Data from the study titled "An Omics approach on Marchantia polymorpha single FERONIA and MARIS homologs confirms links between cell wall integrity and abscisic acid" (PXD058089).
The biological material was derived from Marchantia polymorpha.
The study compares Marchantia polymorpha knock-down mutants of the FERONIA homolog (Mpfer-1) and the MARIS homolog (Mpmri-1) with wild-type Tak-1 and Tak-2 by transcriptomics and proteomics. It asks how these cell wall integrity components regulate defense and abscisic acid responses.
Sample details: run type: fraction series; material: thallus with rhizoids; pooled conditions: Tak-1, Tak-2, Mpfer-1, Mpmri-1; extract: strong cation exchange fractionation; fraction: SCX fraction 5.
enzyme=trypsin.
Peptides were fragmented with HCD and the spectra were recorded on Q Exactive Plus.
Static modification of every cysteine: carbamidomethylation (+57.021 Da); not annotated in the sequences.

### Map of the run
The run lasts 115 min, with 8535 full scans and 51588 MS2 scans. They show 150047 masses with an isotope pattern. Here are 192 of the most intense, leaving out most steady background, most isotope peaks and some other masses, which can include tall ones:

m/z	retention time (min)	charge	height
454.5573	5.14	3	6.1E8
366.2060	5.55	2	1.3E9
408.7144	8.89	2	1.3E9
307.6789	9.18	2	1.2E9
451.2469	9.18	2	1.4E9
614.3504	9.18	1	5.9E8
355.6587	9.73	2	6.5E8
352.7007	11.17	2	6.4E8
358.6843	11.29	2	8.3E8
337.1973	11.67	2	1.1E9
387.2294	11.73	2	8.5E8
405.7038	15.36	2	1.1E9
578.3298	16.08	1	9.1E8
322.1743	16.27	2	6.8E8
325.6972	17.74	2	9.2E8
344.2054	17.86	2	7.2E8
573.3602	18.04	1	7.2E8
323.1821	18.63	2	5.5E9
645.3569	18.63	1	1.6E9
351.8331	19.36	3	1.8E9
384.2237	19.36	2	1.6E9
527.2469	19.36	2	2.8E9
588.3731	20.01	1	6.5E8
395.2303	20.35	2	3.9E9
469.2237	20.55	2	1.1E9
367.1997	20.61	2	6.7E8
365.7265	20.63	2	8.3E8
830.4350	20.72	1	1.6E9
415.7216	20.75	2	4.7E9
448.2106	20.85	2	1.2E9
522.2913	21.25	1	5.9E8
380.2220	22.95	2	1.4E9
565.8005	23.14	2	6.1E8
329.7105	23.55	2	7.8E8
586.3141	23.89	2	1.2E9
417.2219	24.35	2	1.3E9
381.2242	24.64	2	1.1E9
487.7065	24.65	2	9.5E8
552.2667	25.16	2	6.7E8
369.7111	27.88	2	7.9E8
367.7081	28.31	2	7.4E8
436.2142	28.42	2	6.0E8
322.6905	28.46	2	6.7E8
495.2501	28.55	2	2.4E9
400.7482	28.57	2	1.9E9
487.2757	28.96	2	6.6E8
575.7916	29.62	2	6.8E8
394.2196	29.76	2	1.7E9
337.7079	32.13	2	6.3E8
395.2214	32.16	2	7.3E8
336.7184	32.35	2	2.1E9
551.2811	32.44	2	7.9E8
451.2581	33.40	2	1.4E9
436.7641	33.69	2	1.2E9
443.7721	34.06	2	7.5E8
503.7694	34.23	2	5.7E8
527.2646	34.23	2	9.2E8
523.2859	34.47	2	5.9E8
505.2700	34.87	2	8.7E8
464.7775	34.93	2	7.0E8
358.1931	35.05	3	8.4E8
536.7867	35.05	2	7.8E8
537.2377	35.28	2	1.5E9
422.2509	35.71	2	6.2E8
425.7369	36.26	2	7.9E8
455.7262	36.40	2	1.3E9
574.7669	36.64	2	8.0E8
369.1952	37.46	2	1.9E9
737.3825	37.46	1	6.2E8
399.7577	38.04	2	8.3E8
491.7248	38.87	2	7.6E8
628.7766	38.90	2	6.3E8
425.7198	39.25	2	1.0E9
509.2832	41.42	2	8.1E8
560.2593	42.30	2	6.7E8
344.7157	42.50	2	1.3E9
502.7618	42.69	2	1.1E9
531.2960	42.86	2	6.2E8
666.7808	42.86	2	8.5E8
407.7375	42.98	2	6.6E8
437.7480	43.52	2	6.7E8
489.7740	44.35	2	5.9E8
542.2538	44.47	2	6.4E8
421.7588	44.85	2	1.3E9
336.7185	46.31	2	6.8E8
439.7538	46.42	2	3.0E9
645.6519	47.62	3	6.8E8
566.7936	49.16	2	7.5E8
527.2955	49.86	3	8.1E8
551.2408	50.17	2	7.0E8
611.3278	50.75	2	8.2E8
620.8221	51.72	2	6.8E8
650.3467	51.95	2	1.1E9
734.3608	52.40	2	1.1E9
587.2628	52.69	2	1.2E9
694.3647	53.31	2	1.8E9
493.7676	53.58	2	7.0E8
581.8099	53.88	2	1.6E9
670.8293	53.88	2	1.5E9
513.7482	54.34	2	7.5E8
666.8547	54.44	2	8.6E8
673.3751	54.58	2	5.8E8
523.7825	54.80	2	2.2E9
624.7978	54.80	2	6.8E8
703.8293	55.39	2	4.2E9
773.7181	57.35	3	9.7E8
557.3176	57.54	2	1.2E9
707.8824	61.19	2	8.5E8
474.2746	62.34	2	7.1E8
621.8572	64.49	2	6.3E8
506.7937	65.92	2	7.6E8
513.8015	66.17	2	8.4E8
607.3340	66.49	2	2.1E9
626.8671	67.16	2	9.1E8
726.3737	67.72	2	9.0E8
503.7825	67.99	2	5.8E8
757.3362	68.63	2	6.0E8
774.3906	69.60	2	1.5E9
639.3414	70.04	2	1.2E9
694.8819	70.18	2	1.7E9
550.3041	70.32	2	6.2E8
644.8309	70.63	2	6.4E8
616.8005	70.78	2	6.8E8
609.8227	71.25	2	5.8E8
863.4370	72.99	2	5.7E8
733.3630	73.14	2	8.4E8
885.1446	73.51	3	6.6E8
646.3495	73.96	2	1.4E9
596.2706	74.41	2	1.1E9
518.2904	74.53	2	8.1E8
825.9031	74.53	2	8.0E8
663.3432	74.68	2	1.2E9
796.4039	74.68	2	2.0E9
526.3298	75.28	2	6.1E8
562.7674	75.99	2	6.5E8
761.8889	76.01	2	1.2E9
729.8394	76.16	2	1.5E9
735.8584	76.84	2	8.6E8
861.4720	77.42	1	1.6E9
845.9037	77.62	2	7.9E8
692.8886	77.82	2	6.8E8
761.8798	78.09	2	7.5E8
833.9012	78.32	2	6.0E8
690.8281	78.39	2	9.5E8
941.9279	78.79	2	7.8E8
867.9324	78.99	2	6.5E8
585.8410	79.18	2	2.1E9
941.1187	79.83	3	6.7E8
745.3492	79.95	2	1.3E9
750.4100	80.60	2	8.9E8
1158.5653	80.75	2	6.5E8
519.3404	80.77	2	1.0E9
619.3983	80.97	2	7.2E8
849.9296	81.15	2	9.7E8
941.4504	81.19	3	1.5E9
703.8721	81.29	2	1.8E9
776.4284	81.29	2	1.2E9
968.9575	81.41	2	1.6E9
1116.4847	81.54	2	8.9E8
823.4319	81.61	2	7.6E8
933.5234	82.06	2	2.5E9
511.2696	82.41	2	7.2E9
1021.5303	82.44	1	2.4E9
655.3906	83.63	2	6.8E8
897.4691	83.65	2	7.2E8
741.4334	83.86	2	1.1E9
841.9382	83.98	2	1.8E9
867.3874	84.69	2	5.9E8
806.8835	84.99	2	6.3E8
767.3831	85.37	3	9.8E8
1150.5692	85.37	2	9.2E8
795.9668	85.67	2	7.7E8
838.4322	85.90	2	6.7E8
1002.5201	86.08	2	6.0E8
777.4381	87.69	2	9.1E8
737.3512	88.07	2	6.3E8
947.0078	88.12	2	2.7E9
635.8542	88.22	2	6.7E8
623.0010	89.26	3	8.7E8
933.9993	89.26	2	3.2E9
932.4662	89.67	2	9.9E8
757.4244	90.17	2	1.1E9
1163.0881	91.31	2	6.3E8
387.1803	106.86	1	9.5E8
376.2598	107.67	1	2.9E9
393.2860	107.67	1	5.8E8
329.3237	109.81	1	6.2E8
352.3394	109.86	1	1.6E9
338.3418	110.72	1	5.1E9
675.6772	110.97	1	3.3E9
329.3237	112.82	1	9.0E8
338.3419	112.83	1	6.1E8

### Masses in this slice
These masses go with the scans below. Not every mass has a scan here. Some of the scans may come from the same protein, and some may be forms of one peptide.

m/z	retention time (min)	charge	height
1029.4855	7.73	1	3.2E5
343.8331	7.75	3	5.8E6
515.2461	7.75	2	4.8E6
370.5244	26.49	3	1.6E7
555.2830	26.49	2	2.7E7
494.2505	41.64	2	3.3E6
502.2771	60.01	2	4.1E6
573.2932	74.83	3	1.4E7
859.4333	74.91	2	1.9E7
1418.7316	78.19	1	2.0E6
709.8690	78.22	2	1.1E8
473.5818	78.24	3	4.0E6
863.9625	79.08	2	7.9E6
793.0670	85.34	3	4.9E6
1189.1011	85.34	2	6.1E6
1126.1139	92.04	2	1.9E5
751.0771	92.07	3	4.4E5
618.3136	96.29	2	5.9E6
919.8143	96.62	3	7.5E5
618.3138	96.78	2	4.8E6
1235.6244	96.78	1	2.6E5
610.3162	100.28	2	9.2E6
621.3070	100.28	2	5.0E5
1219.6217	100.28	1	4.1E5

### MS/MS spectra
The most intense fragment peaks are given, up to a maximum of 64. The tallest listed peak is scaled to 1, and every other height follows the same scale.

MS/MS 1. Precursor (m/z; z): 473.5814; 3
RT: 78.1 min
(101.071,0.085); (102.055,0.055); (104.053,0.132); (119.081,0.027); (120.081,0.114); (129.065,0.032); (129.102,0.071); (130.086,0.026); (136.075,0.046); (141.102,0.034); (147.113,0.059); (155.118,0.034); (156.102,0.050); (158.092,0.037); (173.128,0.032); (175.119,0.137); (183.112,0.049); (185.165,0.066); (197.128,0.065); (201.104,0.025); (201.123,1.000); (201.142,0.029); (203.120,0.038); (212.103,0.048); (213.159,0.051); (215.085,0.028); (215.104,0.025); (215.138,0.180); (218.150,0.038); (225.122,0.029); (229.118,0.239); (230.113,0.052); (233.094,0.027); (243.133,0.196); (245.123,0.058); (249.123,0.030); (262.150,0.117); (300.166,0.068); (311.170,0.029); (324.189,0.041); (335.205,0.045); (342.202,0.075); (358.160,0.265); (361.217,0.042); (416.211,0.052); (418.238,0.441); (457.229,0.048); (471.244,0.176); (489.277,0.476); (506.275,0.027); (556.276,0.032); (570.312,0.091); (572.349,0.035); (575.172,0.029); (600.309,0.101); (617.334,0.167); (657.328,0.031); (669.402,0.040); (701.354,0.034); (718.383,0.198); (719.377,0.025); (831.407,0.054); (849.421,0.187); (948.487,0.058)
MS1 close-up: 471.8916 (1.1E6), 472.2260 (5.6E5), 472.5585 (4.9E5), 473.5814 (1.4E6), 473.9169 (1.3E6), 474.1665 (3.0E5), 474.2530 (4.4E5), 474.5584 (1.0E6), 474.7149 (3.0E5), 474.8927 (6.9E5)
Candidates, best first: {"DIELVMTQAGVSR": "99%"}
Fragment matches: a2 at 201.123; y5 at 489.277; y4 at 418.238; b3 at 358.160; b2 at 229.118; y7 at 718.383; internal IE at 243.133; y8 at 849.421; internal IE-CO at 215.138; b4 at 471.244; y6 at 617.334; y1 at 175.119; imm M at 104.053; y2 at 262.150; y6-NH3 at 600.309; b5 at 570.312; imm Q at 101.071; internal ELV at 342.202; y6-H2O++ at 300.166; internal LV-CO at 185.165; y9 at 948.487; y2-NH3 at 245.123; imm E at 102.055; y8-H2O at 831.407; internal TQ at 230.113; y8-H2O++ at 416.211; internal LV at 213.159; internal TQ-H2O at 212.103; y3 at 361.217; internal ELV-H2O at 324.189; y1-NH3 at 158.092; b6 at 701.354; internal AG at 129.065; internal IE-H2O at 225.122; internal MT-H2O at 215.085; internal MT at 233.094

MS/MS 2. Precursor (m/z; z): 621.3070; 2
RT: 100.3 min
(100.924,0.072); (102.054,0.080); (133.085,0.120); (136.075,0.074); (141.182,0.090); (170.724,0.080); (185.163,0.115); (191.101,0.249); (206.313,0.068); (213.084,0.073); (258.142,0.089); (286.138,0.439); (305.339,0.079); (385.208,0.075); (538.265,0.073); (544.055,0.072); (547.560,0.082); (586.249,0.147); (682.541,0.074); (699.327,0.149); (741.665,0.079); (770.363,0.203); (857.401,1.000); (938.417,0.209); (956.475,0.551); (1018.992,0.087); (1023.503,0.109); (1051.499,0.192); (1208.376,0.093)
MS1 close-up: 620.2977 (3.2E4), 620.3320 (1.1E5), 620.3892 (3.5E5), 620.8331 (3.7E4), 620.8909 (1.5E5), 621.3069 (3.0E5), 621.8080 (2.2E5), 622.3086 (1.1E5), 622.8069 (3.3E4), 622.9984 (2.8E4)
Candidates, best first: {"GDIVSAIMELTA and a sodium ion in place of a proton (+21.982 Da), position not fixed by the fragments": "90%"}
Fragment matches: y8 at 857.401; y9 at 956.475; b3 at 286.138; y2 at 191.101; b9 at 938.417; y7 at 770.363; b10 at 1051.499; y6 at 699.327; y5 at 586.249; a10 at 1023.503; a3 at 258.142; b4 at 385.208

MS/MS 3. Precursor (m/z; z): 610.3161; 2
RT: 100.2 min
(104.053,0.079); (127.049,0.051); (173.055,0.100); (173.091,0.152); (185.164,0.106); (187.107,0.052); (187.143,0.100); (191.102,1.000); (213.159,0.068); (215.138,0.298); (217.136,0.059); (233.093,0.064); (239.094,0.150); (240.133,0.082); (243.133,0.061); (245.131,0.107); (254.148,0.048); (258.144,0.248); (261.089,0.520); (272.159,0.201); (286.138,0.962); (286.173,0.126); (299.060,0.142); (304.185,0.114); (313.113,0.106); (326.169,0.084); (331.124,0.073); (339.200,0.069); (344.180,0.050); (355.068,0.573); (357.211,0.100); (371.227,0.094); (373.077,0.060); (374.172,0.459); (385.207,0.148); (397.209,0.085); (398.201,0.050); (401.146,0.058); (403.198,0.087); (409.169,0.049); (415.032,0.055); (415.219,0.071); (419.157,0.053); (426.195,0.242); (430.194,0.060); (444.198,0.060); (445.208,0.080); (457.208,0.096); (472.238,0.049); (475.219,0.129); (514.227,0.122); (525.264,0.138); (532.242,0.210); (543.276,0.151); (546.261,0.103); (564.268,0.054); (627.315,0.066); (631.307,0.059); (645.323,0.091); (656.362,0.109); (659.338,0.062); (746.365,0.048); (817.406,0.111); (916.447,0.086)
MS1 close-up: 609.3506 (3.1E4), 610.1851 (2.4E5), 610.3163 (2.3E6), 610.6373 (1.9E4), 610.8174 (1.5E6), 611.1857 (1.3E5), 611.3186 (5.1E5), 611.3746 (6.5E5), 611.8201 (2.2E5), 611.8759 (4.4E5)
Against scan 2, the neutral mass is about 21.98 Da lighter. Recurring here: scan 2's b3, b4 and y2. Moved by the same mass: that scan's b9 to 916.447, y5 to 564.268.
Candidates, best first: {"GDIVSAIMELTA": "99%"}
Fragment matches: y2 at 191.102; b3 at 286.138; internal ME at 261.089; internal IME at 374.172; internal LT at 215.138; a3 at 258.144; internal SAI at 272.159; y2-H2O at 173.091; b6 at 543.276; b4 at 385.207; b6-H2O at 525.264; internal MELT at 475.219; y3-H2O at 286.173; y3 at 304.185; y8-H2O at 817.406; b7 at 656.362; internal IM at 245.131; internal IV-CO at 185.164; y5-H2O at 546.261; a4 at 357.211; b2 at 173.055; internal LT-CO at 187.143; internal IVSA at 371.227; internal SAIM at 403.198; b9 at 916.447; internal ELT-H2O at 326.169; internal AIME at 445.208; imm M at 104.053; y4-H2O at 415.219; internal IV at 213.159; internal ME-CO at 233.093; y6-H2O at 659.338; internal EL at 243.133; internal IM-CO at 217.136; y5 at 564.268; internal VS at 187.107; internal ELT at 344.180; b5 at 472.238; internal SAI-H2O at 254.148

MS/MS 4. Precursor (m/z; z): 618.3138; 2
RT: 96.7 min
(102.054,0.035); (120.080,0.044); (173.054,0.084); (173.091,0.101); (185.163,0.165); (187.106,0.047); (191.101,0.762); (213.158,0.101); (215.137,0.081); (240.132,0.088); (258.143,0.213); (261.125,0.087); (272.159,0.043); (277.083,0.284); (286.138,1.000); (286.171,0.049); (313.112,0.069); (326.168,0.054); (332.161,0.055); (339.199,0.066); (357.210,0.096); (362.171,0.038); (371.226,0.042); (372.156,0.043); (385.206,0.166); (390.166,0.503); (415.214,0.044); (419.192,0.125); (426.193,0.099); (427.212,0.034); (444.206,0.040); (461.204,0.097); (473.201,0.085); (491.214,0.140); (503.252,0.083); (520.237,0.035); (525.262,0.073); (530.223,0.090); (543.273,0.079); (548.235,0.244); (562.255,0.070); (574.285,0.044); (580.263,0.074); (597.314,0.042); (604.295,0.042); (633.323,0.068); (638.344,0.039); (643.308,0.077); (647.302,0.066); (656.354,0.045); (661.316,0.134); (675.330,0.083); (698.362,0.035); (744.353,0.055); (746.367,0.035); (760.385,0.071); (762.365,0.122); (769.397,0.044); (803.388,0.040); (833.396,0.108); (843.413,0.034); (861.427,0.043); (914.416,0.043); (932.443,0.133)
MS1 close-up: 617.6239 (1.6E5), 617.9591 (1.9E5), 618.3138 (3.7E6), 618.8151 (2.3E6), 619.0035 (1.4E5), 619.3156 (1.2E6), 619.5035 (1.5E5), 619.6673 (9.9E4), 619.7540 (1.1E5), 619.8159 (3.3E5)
Against scan 3, the neutral mass is about 16.00 Da heavier. Recurring here: scan 3's b2, b3, b4, b6, b7 and y2. Moved by the same mass: scan 3's b9 to 932.443, y5 to 580.263.
Candidates, best first: {"GDIVSAIM(+15.99)ELTA": "99%"}
Fragment matches: b3 at 286.138; y2 at 191.101; internal IM(+15.99)E at 390.166; internal M(+15.99)E at 277.083; a3 at 258.143; b4 at 385.206; internal IV-CO at 185.163; internal M(+15.99)ELT at 491.214; b9 at 932.443; internal SAIM(+15.99) at 419.192; y8-H2O at 833.396; internal IV at 213.158; y2-H2O at 173.091; internal AIM(+15.99)E at 461.204; a4 at 357.210; internal IM(+15.99) at 261.125; b2 at 173.054; y6-H2O at 675.330; internal IM(+15.99)EL at 503.252; internal LT at 215.137; b6 at 543.273; y5 at 580.263; b6-H2O at 525.262; y5-H2O at 562.255; internal AIM(+15.99) at 332.161; y3-H2O at 286.171; internal VS at 187.106; b7 at 656.354; y4-H2O at 415.214; internal SAI at 272.159; internal IM(+15.99)E-H2O at 372.156; b9-H2O at 914.416; internal IVSA at 371.226; b8 at 803.388; b7-H2O at 638.344; y7-H2O at 746.367; imm E at 102.054

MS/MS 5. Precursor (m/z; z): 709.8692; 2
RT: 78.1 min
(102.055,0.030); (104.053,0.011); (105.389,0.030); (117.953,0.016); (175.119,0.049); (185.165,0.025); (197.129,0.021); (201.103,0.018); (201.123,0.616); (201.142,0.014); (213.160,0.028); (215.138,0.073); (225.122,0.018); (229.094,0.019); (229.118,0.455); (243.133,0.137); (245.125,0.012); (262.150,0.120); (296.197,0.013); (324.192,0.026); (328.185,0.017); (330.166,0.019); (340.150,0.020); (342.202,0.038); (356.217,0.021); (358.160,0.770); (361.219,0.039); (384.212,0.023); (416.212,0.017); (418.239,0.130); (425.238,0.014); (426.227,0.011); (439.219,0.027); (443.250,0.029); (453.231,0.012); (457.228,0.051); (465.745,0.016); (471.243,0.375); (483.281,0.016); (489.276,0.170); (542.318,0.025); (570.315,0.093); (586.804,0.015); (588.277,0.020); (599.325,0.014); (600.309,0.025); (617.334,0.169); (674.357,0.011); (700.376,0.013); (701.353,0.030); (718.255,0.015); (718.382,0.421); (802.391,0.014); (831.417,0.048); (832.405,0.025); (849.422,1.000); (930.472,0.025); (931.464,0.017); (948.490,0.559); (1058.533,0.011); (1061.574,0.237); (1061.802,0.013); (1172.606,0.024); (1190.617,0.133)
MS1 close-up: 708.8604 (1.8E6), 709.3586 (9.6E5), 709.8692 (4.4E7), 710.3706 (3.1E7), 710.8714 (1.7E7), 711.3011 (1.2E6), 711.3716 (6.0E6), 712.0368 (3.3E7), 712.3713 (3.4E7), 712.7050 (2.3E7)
Same neutral mass as scan 1, at another charge and at about the same time. Recurring here: that scan's y2, y3, y4, y5, y6, y7, y8 and y9.
Candidates, best first: {"DIELVMTQAGVSR": "99%"}
Fragment matches: y8 at 849.422; b3 at 358.160; a2 at 201.123; y9 at 948.490; b2 at 229.118; y7 at 718.382; b4 at 471.243; y10 at 1061.574; y5 at 489.276; y6 at 617.334; internal IE at 243.133; y11 at 1190.617; y4 at 418.239; y2 at 262.150; b5 at 570.315; internal IE-CO at 215.138; y1 at 175.119; y8-H2O at 831.417; y3 at 361.219; internal ELV at 342.202; imm E at 102.055; b6 at 701.353; a4 at 443.250; internal LV at 213.160; internal ELV-H2O at 324.192; internal LV-CO at 185.165; y6-NH3 at 600.309; a5 at 542.318; y11-H2O at 1172.606; internal IEL at 356.217; b3-H2O at 340.150; a3 at 330.166; internal IE-H2O at 225.122; y9-NH3 at 931.464; y8-H2O++ at 416.212; y9-H2O++ at 465.745; y11-H2O++ at 586.804; y6-H2O at 599.325; b7 at 802.391; y7-H2O at 700.376; y2-NH3 at 245.125; b4-H2O at 453.231; imm M at 104.053

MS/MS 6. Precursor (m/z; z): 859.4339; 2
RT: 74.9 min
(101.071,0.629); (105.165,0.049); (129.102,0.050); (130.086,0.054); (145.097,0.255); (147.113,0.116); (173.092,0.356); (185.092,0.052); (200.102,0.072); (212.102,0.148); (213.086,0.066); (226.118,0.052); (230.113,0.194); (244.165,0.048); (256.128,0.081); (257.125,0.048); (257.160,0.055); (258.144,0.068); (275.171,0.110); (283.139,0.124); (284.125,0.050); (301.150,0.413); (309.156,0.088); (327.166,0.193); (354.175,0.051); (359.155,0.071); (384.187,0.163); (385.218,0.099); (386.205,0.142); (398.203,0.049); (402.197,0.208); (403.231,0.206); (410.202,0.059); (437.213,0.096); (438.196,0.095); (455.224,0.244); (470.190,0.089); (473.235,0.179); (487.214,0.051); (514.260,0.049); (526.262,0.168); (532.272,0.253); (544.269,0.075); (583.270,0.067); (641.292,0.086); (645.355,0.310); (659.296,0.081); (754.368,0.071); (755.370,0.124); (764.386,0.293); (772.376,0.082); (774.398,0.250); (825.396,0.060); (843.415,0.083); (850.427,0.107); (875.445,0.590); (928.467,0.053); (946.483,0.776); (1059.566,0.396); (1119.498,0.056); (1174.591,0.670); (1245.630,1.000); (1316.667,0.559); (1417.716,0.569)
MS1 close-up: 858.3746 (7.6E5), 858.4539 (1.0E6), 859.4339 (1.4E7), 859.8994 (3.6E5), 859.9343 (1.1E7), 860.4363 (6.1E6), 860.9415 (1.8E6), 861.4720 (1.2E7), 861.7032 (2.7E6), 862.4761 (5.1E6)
Candidates, best first: {"TAQTAADLATELEQQK": "99%"}
Fragment matches: y11 at 1245.630; y8 at 946.483; y10 at 1174.591; imm Q at 101.071; y7 at 875.445; y13 at 1417.716; y12 at 1316.667; b3 at 301.150; y9 at 1059.566; b2 at 173.092; y5 at 645.355; y14-H2O++ at 764.386; a2 at 145.097; y4 at 532.272; y6 at 774.398; b5-H2O at 455.224; b4 at 402.197; y3 at 403.231; internal QT at 230.113; b5 at 473.235; b6-H2O at 526.262; b4-H2O at 384.187; internal QT-H2O at 212.102; y3-NH3 at 386.205; b3-H2O at 283.139; y1 at 147.113; y2 at 275.171; precursor-H2O++ at 850.427; y3-H2O at 385.218; b7-H2O at 641.292; b9 at 843.415; b8 at 772.376; b7 at 659.296; b6 at 544.269; internal AQ at 200.102; b8-H2O at 754.368; internal TAAD at 359.155; y2-NH3 at 258.144; y2-H2O at 257.160; y1-NH3 at 130.086; y8-H2O at 928.467; y1-H2O at 129.102; b3-NH3 at 284.125; y4-H2O at 514.260; internal QQ at 257.125

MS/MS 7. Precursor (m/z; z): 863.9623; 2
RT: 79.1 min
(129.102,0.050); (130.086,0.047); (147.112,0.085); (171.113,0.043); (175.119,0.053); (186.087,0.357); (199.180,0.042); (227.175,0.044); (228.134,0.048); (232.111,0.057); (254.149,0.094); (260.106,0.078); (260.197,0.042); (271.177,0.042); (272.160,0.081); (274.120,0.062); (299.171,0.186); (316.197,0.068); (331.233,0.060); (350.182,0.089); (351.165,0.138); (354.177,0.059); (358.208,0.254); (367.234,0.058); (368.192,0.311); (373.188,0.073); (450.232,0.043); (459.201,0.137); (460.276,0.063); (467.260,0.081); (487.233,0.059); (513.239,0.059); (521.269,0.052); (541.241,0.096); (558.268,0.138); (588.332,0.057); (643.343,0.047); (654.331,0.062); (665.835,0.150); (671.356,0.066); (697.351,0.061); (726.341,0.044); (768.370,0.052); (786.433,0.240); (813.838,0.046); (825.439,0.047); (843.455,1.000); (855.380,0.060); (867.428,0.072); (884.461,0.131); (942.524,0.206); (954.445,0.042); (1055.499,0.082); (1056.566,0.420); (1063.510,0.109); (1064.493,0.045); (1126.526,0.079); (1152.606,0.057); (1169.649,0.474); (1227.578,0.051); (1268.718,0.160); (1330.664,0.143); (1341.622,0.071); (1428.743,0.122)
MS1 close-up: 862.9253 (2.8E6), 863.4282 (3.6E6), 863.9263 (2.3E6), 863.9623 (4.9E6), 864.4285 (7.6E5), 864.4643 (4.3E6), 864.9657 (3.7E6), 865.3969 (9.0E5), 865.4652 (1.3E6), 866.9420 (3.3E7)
Candidates, best first: {"ANICVLNVGPTGAEALK": "99%"}
Fragment matches: y9 at 843.455; y12 at 1169.649; y11 at 1056.566; b2 at 186.087; internal NVGP at 368.192; y8 at 786.433; y10 at 942.524; b3 at 299.171; y13 at 1268.718; b5 at 558.268; b4 at 459.201; b8 at 884.461; y14 at 1428.743; b5-NH3 at 541.241; internal VGP at 254.149; y1 at 147.112; internal CV at 260.106; internal ICV at 373.188; b6 at 671.356; y4 at 460.276; internal IC at 274.120; b6-NH3 at 654.331; y3 at 331.233; internal NICV at 487.233; y6 at 588.332; internal CV-CO at 232.111; b7-NH3 at 768.370; y1-H2O at 129.102; internal NI at 228.134; y1-NH3 at 130.086; y9-H2O at 825.439; y2 at 260.197; a3 at 271.177

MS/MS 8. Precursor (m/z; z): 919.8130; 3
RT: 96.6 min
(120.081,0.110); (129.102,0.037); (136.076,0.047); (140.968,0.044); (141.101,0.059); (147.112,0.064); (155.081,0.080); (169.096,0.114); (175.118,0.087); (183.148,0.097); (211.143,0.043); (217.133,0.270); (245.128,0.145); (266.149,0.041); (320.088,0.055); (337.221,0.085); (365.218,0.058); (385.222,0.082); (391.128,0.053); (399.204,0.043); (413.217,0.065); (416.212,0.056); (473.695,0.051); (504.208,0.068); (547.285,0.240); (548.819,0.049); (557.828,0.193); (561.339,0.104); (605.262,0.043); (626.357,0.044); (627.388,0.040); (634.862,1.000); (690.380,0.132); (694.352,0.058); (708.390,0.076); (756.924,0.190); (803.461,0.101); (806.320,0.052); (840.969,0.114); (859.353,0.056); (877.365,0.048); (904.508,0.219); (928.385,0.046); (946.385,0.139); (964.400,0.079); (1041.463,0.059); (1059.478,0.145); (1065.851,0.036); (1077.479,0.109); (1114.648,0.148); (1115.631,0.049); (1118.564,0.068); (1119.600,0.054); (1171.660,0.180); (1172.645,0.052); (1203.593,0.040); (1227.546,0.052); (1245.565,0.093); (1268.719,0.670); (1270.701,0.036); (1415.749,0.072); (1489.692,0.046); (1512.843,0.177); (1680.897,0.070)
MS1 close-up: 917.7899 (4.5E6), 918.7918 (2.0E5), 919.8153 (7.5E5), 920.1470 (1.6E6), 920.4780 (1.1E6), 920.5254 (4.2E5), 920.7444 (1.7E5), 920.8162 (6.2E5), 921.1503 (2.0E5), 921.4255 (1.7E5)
Candidates, best first: {"M(+15.99)GDALTGGSASLPAPFPGPITLETALTR": "99%"}
Fragment matches: y12++ at 634.862; y12 at 1268.719; internal PF-CO at 217.133; y8 at 904.508; y10++ at 557.828; y14++ at 756.924; y11 at 1171.660; y14 at 1512.843; y10 at 1114.648; internal PF at 245.128; b12-H2O at 1059.478; b11-H2O at 946.385; y6 at 690.380; y16++ at 840.969; internal PA at 169.096; imm F at 120.081; b12 at 1077.479; y5 at 561.339; y7 at 803.461; internal LP-CO at 183.148; b14 at 1245.565; y1 at 175.118; internal PG at 155.081; b11 at 964.400; y13++ at 708.390; b5 at 504.208; internal PAPF at 413.217; internal PA-CO at 141.101; internal PGPI at 365.218; b10-H2O at 859.353; b3 at 320.088; b4 at 391.128; b14-H2O at 1227.546; b9 at 806.320; y10-H2O++ at 548.819; b10 at 877.365; b16 at 1489.692; y12-NH3++ at 626.357; internal LP at 211.143; internal PFPG at 399.204; b6 at 605.262; internal PAP at 266.149

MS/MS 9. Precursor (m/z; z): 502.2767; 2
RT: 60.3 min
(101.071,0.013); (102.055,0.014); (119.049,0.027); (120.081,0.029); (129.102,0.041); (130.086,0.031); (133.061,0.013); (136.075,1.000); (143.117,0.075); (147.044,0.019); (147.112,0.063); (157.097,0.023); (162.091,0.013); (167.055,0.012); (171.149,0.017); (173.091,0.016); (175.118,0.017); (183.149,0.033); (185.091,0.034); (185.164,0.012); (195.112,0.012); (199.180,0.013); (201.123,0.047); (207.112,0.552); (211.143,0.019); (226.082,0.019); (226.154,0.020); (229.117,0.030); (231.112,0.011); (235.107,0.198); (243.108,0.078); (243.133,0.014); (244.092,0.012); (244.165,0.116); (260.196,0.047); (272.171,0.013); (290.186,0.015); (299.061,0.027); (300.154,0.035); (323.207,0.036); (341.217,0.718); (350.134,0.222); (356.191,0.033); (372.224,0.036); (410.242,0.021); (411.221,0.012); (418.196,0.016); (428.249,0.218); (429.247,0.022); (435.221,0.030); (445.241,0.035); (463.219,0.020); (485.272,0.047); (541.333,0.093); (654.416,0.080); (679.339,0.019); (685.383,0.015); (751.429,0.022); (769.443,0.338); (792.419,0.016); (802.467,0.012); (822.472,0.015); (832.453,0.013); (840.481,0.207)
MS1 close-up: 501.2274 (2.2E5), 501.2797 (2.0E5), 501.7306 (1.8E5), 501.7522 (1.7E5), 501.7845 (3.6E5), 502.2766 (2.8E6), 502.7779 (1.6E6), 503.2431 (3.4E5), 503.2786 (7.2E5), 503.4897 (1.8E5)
Candidates, best first: {"YADLLSPPK": "99%"}
Fragment matches: imm Y at 136.075; y3 at 341.217; a2 at 207.112; y7 at 769.443; b3 at 350.134; y4 at 428.249; y8 at 840.481; b2 at 235.107; y2 at 244.165; y5 at 541.333; y6 at 654.416; y1 at 147.112; internal LS at 201.123; y1-H2O at 129.102; y3-H2O at 323.207; internal ADL at 300.154; internal SP at 185.091; y1-NH3 at 130.086; a4 at 435.221; internal DL at 229.117; internal SP-CO at 157.097; y7-H2O at 751.429; y4-H2O at 410.242; y2-H2O at 226.154; b4 at 463.219; y8-H2O at 822.472; y4-NH3 at 411.221; internal PP at 195.112

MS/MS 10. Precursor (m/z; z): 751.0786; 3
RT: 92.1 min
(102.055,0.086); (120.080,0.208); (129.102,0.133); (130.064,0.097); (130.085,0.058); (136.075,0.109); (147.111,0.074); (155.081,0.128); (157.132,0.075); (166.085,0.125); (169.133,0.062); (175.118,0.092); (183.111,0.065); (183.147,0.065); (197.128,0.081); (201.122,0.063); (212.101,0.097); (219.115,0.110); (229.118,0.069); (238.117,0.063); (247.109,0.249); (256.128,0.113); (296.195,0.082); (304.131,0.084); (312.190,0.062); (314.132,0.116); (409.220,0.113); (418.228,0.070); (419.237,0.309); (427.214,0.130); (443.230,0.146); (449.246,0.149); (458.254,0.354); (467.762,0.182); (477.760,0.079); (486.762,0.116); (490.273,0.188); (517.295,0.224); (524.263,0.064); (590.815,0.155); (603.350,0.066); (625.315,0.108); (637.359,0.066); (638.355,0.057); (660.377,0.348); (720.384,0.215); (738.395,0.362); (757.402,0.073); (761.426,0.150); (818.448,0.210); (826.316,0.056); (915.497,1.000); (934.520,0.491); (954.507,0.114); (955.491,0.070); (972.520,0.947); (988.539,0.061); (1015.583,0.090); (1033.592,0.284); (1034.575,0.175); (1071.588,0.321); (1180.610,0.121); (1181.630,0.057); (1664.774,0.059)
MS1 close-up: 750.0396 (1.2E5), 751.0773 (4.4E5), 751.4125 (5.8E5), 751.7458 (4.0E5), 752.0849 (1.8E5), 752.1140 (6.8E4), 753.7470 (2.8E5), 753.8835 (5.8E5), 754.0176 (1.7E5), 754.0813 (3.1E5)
Candidates, best first: {"LPTDPLTPVVM(+15.99)VGPGTGLAPFR": "95%"}
Fragment matches: y9 at 915.497; y10 at 972.520; b9 at 934.520; b7 at 738.395; y9++ at 458.254; y6 at 660.377; y11 at 1071.588; y3 at 419.237; b10 at 1033.592; internal VM(+15.99) at 247.109; b7-H2O at 720.384; y8 at 818.448; imm F at 120.080; y4 at 490.273; y7 at 761.426; y9-H2O++ at 449.246; internal PVVM(+15.99) at 443.230; b4 at 427.214; internal GP at 155.081; b11 at 1180.610; y10++ at 486.762; internal PTD at 314.132; y10-H2O at 954.507; internal PGT at 256.128; internal VM(+15.99)-CO at 219.115; internal PTDPLT at 625.315; internal GPG at 212.101; y1 at 175.118; b10-H2O at 1015.583; internal M(+15.99)VG at 304.131; internal PVV at 296.195; internal PV at 197.128; y10-H2O++ at 477.760; y15++ at 757.402; y10-NH3 at 955.491; b6 at 637.359; y5 at 603.350; a2 at 183.147; b5 at 524.263; internal PGT-H2O at 238.117; b3 at 312.190; internal PV-CO at 169.133

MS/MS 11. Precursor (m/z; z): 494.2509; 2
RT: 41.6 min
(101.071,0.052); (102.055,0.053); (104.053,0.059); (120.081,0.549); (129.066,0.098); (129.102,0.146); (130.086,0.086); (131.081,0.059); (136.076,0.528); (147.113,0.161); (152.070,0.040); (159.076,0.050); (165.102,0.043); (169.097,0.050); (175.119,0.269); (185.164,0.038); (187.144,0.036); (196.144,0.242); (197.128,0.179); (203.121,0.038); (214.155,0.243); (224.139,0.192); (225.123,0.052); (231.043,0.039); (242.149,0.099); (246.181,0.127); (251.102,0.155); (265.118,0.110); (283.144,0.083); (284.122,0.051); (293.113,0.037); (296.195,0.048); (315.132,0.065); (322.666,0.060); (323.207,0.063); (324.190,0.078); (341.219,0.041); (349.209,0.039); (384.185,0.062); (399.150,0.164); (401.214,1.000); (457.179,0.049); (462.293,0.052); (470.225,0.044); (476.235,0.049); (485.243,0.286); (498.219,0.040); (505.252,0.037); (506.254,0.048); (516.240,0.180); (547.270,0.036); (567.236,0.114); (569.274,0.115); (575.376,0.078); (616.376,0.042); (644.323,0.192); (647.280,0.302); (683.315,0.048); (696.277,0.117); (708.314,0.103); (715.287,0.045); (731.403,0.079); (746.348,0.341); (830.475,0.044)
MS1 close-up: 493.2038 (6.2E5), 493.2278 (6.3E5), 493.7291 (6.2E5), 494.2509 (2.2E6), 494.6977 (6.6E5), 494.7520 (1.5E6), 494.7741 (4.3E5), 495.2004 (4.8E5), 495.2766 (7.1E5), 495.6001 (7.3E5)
Candidates, best first: {"QLVMDPER": "99%"}
Fragment matches: y3 at 401.214; y6 at 746.348; y5 at 647.280; precursor-H2O++ at 485.243; y1 at 175.119; a2 at 214.155; b2-H2O at 224.139; y4 at 516.240; b5-H2O at 569.274; b2 at 242.149; b3-NH3 at 324.190; b3-H2O at 323.207; y3-NH3 at 384.185; imm M at 104.053; imm E at 102.055; a1 at 101.071; b2-NH3 at 225.123; b3 at 341.219

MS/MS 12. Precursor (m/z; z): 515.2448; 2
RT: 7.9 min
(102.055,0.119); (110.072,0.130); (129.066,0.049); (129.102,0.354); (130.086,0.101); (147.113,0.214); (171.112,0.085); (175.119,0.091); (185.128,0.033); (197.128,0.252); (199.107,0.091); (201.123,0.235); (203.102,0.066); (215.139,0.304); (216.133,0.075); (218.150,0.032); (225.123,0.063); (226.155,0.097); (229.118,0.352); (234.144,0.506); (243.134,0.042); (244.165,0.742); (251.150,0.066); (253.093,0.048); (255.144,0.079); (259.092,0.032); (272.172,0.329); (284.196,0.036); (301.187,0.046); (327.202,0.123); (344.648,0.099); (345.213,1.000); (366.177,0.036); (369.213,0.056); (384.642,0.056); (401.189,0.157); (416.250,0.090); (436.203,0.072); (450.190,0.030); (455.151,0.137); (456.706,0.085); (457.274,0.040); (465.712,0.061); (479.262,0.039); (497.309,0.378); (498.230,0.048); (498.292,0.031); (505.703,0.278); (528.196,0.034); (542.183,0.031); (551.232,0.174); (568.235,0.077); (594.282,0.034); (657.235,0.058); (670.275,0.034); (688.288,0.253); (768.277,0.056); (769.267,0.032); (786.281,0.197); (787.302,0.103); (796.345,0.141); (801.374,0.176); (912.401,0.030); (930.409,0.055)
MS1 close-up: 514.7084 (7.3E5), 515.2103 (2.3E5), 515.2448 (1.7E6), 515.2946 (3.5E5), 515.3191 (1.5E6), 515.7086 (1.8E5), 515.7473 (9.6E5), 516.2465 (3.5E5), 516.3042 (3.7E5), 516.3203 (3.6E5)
Candidates, best first: {"VEIHDSDSK": "99%"}
Fragment matches: y2 at 234.144; y1-H2O at 129.102; b2 at 229.118; y6 at 688.288; a2 at 201.123; y1 at 147.113; y7 at 801.374; y5 at 551.232; y7++ at 401.189; b7 at 796.345; internal HDSD at 455.151; imm H at 110.072; imm E at 102.055; y1-NH3 at 130.086; y6++ at 344.648; y8-H2O++ at 456.706; y2-H2O at 216.133; y4 at 436.203; y8++ at 465.712; y8 at 930.409; b4 at 479.262; internal IHD at 366.177; b5 at 594.282; y6-H2O at 670.275; y8-H2O at 912.401

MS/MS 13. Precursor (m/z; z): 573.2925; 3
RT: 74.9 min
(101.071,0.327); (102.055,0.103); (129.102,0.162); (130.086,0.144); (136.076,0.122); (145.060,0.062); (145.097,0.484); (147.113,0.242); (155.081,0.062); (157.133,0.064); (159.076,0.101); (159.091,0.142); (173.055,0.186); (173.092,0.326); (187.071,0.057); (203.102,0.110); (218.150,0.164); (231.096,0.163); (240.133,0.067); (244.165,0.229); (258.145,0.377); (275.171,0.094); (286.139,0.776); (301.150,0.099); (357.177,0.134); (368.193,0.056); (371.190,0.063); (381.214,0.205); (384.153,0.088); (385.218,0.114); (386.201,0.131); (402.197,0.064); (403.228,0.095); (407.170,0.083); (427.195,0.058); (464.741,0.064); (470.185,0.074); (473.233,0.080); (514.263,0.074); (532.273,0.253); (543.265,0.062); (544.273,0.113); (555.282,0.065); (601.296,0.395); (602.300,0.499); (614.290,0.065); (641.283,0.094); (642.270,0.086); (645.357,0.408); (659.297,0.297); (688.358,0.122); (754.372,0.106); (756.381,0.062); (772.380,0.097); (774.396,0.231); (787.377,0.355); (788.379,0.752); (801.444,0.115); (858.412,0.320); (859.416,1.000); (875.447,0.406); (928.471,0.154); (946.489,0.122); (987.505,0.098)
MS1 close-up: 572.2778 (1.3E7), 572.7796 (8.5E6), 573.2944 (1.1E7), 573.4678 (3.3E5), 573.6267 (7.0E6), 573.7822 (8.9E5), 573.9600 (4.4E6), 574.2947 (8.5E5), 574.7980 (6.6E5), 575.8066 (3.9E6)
Same neutral mass as scan 6, at another charge and at about the same time. The peaks in common include scan 6's y1, y2, y3, y4, y5, y6, y7 and y8.
Candidates, best first: {"TAQTAADLATELEQQK": "99%"}
Fragment matches: a2 at 145.097; y5 at 645.357; y7 at 875.447; y2-NH3 at 258.145; imm Q at 101.071; b2 at 173.092; y7-NH3 at 858.412; b7 at 659.297; y4 at 532.273; y1 at 147.113; y6 at 774.396; internal TE at 231.096; y1-H2O at 129.102; y8-H2O at 928.471; y1-NH3 at 130.086; y3-NH3 at 386.201; y8 at 946.489; y3-H2O at 385.218; b6 at 544.273; internal TE-CO at 203.102; b8-H2O at 754.372; imm E at 102.055; internal AD-CO at 159.076; b3 at 301.150; b8 at 772.380; y3 at 403.228; y2 at 275.171; b7-H2O at 641.283; b7-NH3 at 642.270; b5 at 473.233; y4-H2O at 514.263; b4 at 402.197; y8-H2O++ at 464.741; internal LEQ at 371.190; y6-H2O at 756.381; b2-H2O at 155.081; internal AD at 187.071
Probable second peptide in the scan: DGLAWGYYAK (2+), giving b2 at 173.055; y2 at 218.150; b3 at 286.139; b4 at 357.177; y3 at 381.214; y5 at 601.296; y6 at 787.377

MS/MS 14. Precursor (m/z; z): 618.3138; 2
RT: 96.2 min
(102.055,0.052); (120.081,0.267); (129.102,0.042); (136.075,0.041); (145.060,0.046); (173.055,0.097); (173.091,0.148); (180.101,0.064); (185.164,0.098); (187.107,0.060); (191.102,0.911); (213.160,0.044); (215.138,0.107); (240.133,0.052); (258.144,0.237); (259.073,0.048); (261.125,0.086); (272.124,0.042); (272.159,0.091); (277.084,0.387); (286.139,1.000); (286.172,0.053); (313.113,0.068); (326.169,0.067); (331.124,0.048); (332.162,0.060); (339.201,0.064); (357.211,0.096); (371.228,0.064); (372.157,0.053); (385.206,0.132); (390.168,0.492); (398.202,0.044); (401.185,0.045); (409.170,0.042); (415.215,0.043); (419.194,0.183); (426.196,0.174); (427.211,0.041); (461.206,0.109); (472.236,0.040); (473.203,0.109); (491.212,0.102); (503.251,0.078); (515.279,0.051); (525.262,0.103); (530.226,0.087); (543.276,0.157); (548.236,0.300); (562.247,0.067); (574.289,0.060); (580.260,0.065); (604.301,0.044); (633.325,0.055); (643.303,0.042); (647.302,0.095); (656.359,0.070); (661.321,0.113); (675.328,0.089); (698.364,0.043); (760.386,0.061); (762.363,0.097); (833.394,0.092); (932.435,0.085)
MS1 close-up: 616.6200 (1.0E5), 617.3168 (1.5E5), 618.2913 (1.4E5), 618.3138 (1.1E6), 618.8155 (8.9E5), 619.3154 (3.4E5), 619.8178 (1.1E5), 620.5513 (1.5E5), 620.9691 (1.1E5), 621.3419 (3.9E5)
The same precursor as scan 4. Shared peaks include that scan's b2, b3, b4, b6, b7, b9, y2 and y5.
Candidates, best first: {"GDIVSAIM(+15.99)ELTA": "99%"}
Fragment matches: b3 at 286.139; y2 at 191.102; internal IM(+15.99)E at 390.168; internal M(+15.99)E at 277.084; a3 at 258.144; internal SAIM(+15.99) at 419.194; b6 at 543.276; y2-H2O at 173.091; b4 at 385.206; internal AIM(+15.99)E at 461.206; internal LT at 215.138; b6-H2O at 525.262; internal M(+15.99)ELT at 491.212; internal IV-CO at 185.164; b2 at 173.055; a4 at 357.211; internal SAI at 272.159; y6-H2O at 675.328; internal IM(+15.99) at 261.125; b9 at 932.435; internal IM(+15.99)EL at 503.251; b7 at 656.359; y5-H2O at 562.247; y5 at 580.260; internal IVSA at 371.228; internal VS at 187.107; internal AIM(+15.99) at 332.162; y3-H2O at 286.172; internal IM(+15.99)E-H2O at 372.157; imm E at 102.055; a6 at 515.279; internal M(+15.99)E-H2O at 259.073; a2 at 145.060; internal IV at 213.160; y4-H2O at 415.215; b5 at 472.236

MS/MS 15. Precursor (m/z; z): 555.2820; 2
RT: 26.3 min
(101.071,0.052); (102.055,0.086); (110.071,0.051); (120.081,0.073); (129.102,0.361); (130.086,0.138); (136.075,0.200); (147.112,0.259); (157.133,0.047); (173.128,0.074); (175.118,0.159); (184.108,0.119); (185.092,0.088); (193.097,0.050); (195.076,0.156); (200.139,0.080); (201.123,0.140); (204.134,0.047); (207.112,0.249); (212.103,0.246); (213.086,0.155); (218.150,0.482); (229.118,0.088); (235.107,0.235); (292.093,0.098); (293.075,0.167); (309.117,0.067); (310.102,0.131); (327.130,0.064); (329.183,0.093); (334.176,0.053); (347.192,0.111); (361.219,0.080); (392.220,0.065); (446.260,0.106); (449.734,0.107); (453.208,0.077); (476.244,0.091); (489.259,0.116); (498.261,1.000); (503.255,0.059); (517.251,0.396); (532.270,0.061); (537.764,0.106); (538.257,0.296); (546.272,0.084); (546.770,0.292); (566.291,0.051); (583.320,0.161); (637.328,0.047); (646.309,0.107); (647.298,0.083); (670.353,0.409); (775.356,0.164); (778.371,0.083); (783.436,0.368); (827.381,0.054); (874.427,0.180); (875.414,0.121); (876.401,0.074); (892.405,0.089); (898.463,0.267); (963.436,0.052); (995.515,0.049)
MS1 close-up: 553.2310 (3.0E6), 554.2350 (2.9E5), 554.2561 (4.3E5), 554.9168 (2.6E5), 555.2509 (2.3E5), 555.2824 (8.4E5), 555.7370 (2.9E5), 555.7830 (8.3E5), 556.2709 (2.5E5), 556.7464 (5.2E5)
Candidates, best first: {"NPDLSHVEAK": "99%"}
Fragment matches: y9++ at 498.261; y2 at 218.150; y6 at 670.353; y7 at 783.436; y1-H2O at 129.102; precursor-NH3++ at 546.770; y8 at 898.463; y1 at 147.112; b2 at 212.103; y5 at 583.320; b2-NH3 at 195.076; internal PD at 213.086; y2-NH3 at 201.123; y1-NH3 at 130.086; b3-NH3 at 310.102; a2 at 184.108; y9-H2O++ at 489.259; y3 at 347.192; y8++ at 449.734; y4 at 446.260; y3-H2O at 329.183; internal PD-CO at 185.092; internal DL at 229.118; imm E at 102.055; precursor-H2O++ at 546.272; y2-H2O at 200.139; internal DLSH at 453.208; b3-H2O at 309.117; y7++ at 392.220; b3 at 327.130; imm H at 110.071; y5-NH3 at 566.291; y9 at 995.515

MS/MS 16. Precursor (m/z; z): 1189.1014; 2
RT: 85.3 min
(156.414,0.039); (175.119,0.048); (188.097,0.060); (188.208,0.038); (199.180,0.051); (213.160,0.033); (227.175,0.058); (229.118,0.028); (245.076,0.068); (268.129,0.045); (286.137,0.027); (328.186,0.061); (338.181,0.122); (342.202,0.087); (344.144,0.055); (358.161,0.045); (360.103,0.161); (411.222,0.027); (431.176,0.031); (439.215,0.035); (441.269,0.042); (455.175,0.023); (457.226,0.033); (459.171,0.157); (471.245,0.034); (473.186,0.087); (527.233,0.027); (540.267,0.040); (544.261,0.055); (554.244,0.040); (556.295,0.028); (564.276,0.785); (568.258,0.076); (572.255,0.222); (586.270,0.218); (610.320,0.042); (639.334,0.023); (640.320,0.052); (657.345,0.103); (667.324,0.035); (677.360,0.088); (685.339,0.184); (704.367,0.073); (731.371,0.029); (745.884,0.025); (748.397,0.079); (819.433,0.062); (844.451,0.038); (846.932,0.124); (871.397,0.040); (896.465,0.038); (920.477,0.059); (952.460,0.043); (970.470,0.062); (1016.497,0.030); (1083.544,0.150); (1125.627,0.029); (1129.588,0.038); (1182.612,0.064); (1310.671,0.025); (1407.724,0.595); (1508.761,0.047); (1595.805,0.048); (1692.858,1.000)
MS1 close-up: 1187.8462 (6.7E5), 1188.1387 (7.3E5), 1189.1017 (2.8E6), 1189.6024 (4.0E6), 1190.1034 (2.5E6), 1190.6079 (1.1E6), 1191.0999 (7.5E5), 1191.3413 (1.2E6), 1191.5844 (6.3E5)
Candidates, best first: {"LLDEDVPSTPGAVYTAAIPEYR": "99%"}
Fragment matches: y16 at 1692.858; y4 at 564.276; y13 at 1407.724; b5 at 586.270; b6 at 685.339; internal DED at 360.103; internal DEDV at 459.171; y9 at 1083.544; y16++ at 846.932; y2 at 338.181; a6 at 657.345; y5 at 677.360; internal LDED at 473.186; b3 at 342.202; y6 at 748.397; b5-H2O at 568.258; y13++ at 704.367; internal DE at 245.076; y10 at 1182.612; b9 at 970.470; y7 at 819.433; y8 at 920.477; b2 at 227.175; internal EDV at 344.144; a2 at 199.180; y1 at 175.119; y15 at 1595.805; y14 at 1508.761; internal LDE at 358.161; internal PST-H2O at 268.129; b9-H2O at 952.460; y17++ at 896.465; b6-H2O at 667.324; b4 at 471.245; y6-NH3 at 731.371; internal LD at 229.118; internal AIPE at 411.222; internal PST at 286.137; y14-H2O++ at 745.884; y12 at 1310.671

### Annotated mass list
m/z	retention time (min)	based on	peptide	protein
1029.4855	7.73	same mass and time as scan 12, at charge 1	VEIHDSDSK	NADPH--cytochrome P450 reductase (A0A176VZK1)
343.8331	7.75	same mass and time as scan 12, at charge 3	VEIHDSDSK	NADPH--cytochrome P450 reductase (A0A176VZK1)
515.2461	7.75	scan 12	VEIHDSDSK	NADPH--cytochrome P450 reductase (A0A176VZK1)
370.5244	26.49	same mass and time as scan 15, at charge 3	NPDLSHVEAK	NAC-A/B domain-containing protein (A0A176W222)
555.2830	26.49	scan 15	NPDLSHVEAK	NAC-A/B domain-containing protein (A0A176W222)
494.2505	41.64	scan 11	QLVMDPER	Cullin family profile domain-containing protein (A0A176VMM1)
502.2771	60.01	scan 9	YADLLSPPK	NADPH--cytochrome P450 reductase (A0A176VZK1)
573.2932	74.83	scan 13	TAQTAADLATELEQQK	NAC-A/B domain-containing protein (A0A176W222)
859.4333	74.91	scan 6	TAQTAADLATELEQQK	NAC-A/B domain-containing protein (A0A176W222)
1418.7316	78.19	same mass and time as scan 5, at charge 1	DIELVMTQAGVSR	NAC-A/B domain-containing protein (A0A176W222)
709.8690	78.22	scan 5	DIELVMTQAGVSR	NAC-A/B domain-containing protein (A0A176W222)
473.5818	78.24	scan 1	DIELVMTQAGVSR	NAC-A/B domain-containing protein (A0A176W222)
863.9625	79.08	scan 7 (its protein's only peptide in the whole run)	ANICVLNVGPTGAEALK	NEDD8-activating enzyme E1 regulatory subunit (A0AAF6ALN7) (rests on one peptide)
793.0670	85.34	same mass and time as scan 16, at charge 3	LLDEDVPSTPGAVYTAAIPEYR	NADPH--cytochrome P450 reductase (A0A176VZK1)
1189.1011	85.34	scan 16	LLDEDVPSTPGAVYTAAIPEYR	NADPH--cytochrome P450 reductase (A0A176VZK1)
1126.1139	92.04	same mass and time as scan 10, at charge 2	LPTDPLTPVVM(+15.99)VGPGTGLAPFR	NADPH--cytochrome P450 reductase (A0A176VZK1)
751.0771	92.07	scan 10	LPTDPLTPVVM(+15.99)VGPGTGLAPFR	NADPH--cytochrome P450 reductase (A0A176VZK1)
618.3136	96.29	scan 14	GDIVSAIM(+15.99)ELTA	NAC-A/B domain-containing protein (A0A176W222)
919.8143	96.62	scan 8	M(+15.99)GDALTGGSASLPAPFPGPITLETALTR	NADPH--cytochrome P450 reductase (A0A176VZK1)
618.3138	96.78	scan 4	GDIVSAIM(+15.99)ELTA	NAC-A/B domain-containing protein (A0A176W222)
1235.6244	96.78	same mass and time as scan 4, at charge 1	GDIVSAIM(+15.99)ELTA	NAC-A/B domain-containing protein (A0A176W222)
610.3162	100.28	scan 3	GDIVSAIMELTA	NAC-A/B domain-containing protein (A0A176W222)
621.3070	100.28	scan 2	GDIVSAIMELTA with a sodium ion in place of a proton (+21.982 Da) (unlocalised)	NAC-A/B domain-containing protein (A0A176W222)
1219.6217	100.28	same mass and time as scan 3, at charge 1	GDIVSAIMELTA	NAC-A/B domain-containing protein (A0A176W222)

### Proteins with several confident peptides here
- Scans 1, 2, 3, 4, 5, 6, 13, 14 and 15: 4 peptides of NAC-A/B domain-containing protein (AXG93_1406s1270, A0A176W222). These scans cover residues 2-17, 135-144, 168-180 and 194-205 of its 205 residues.
- Scans 8, 9, 10, 12 and 16: 5 peptides of NADPH--cytochrome P450 reductase (AXG93_3786s1130, A0A176VZK1). These scans cover residues 325-355, 450-486 and 624-645 of its 780 residues.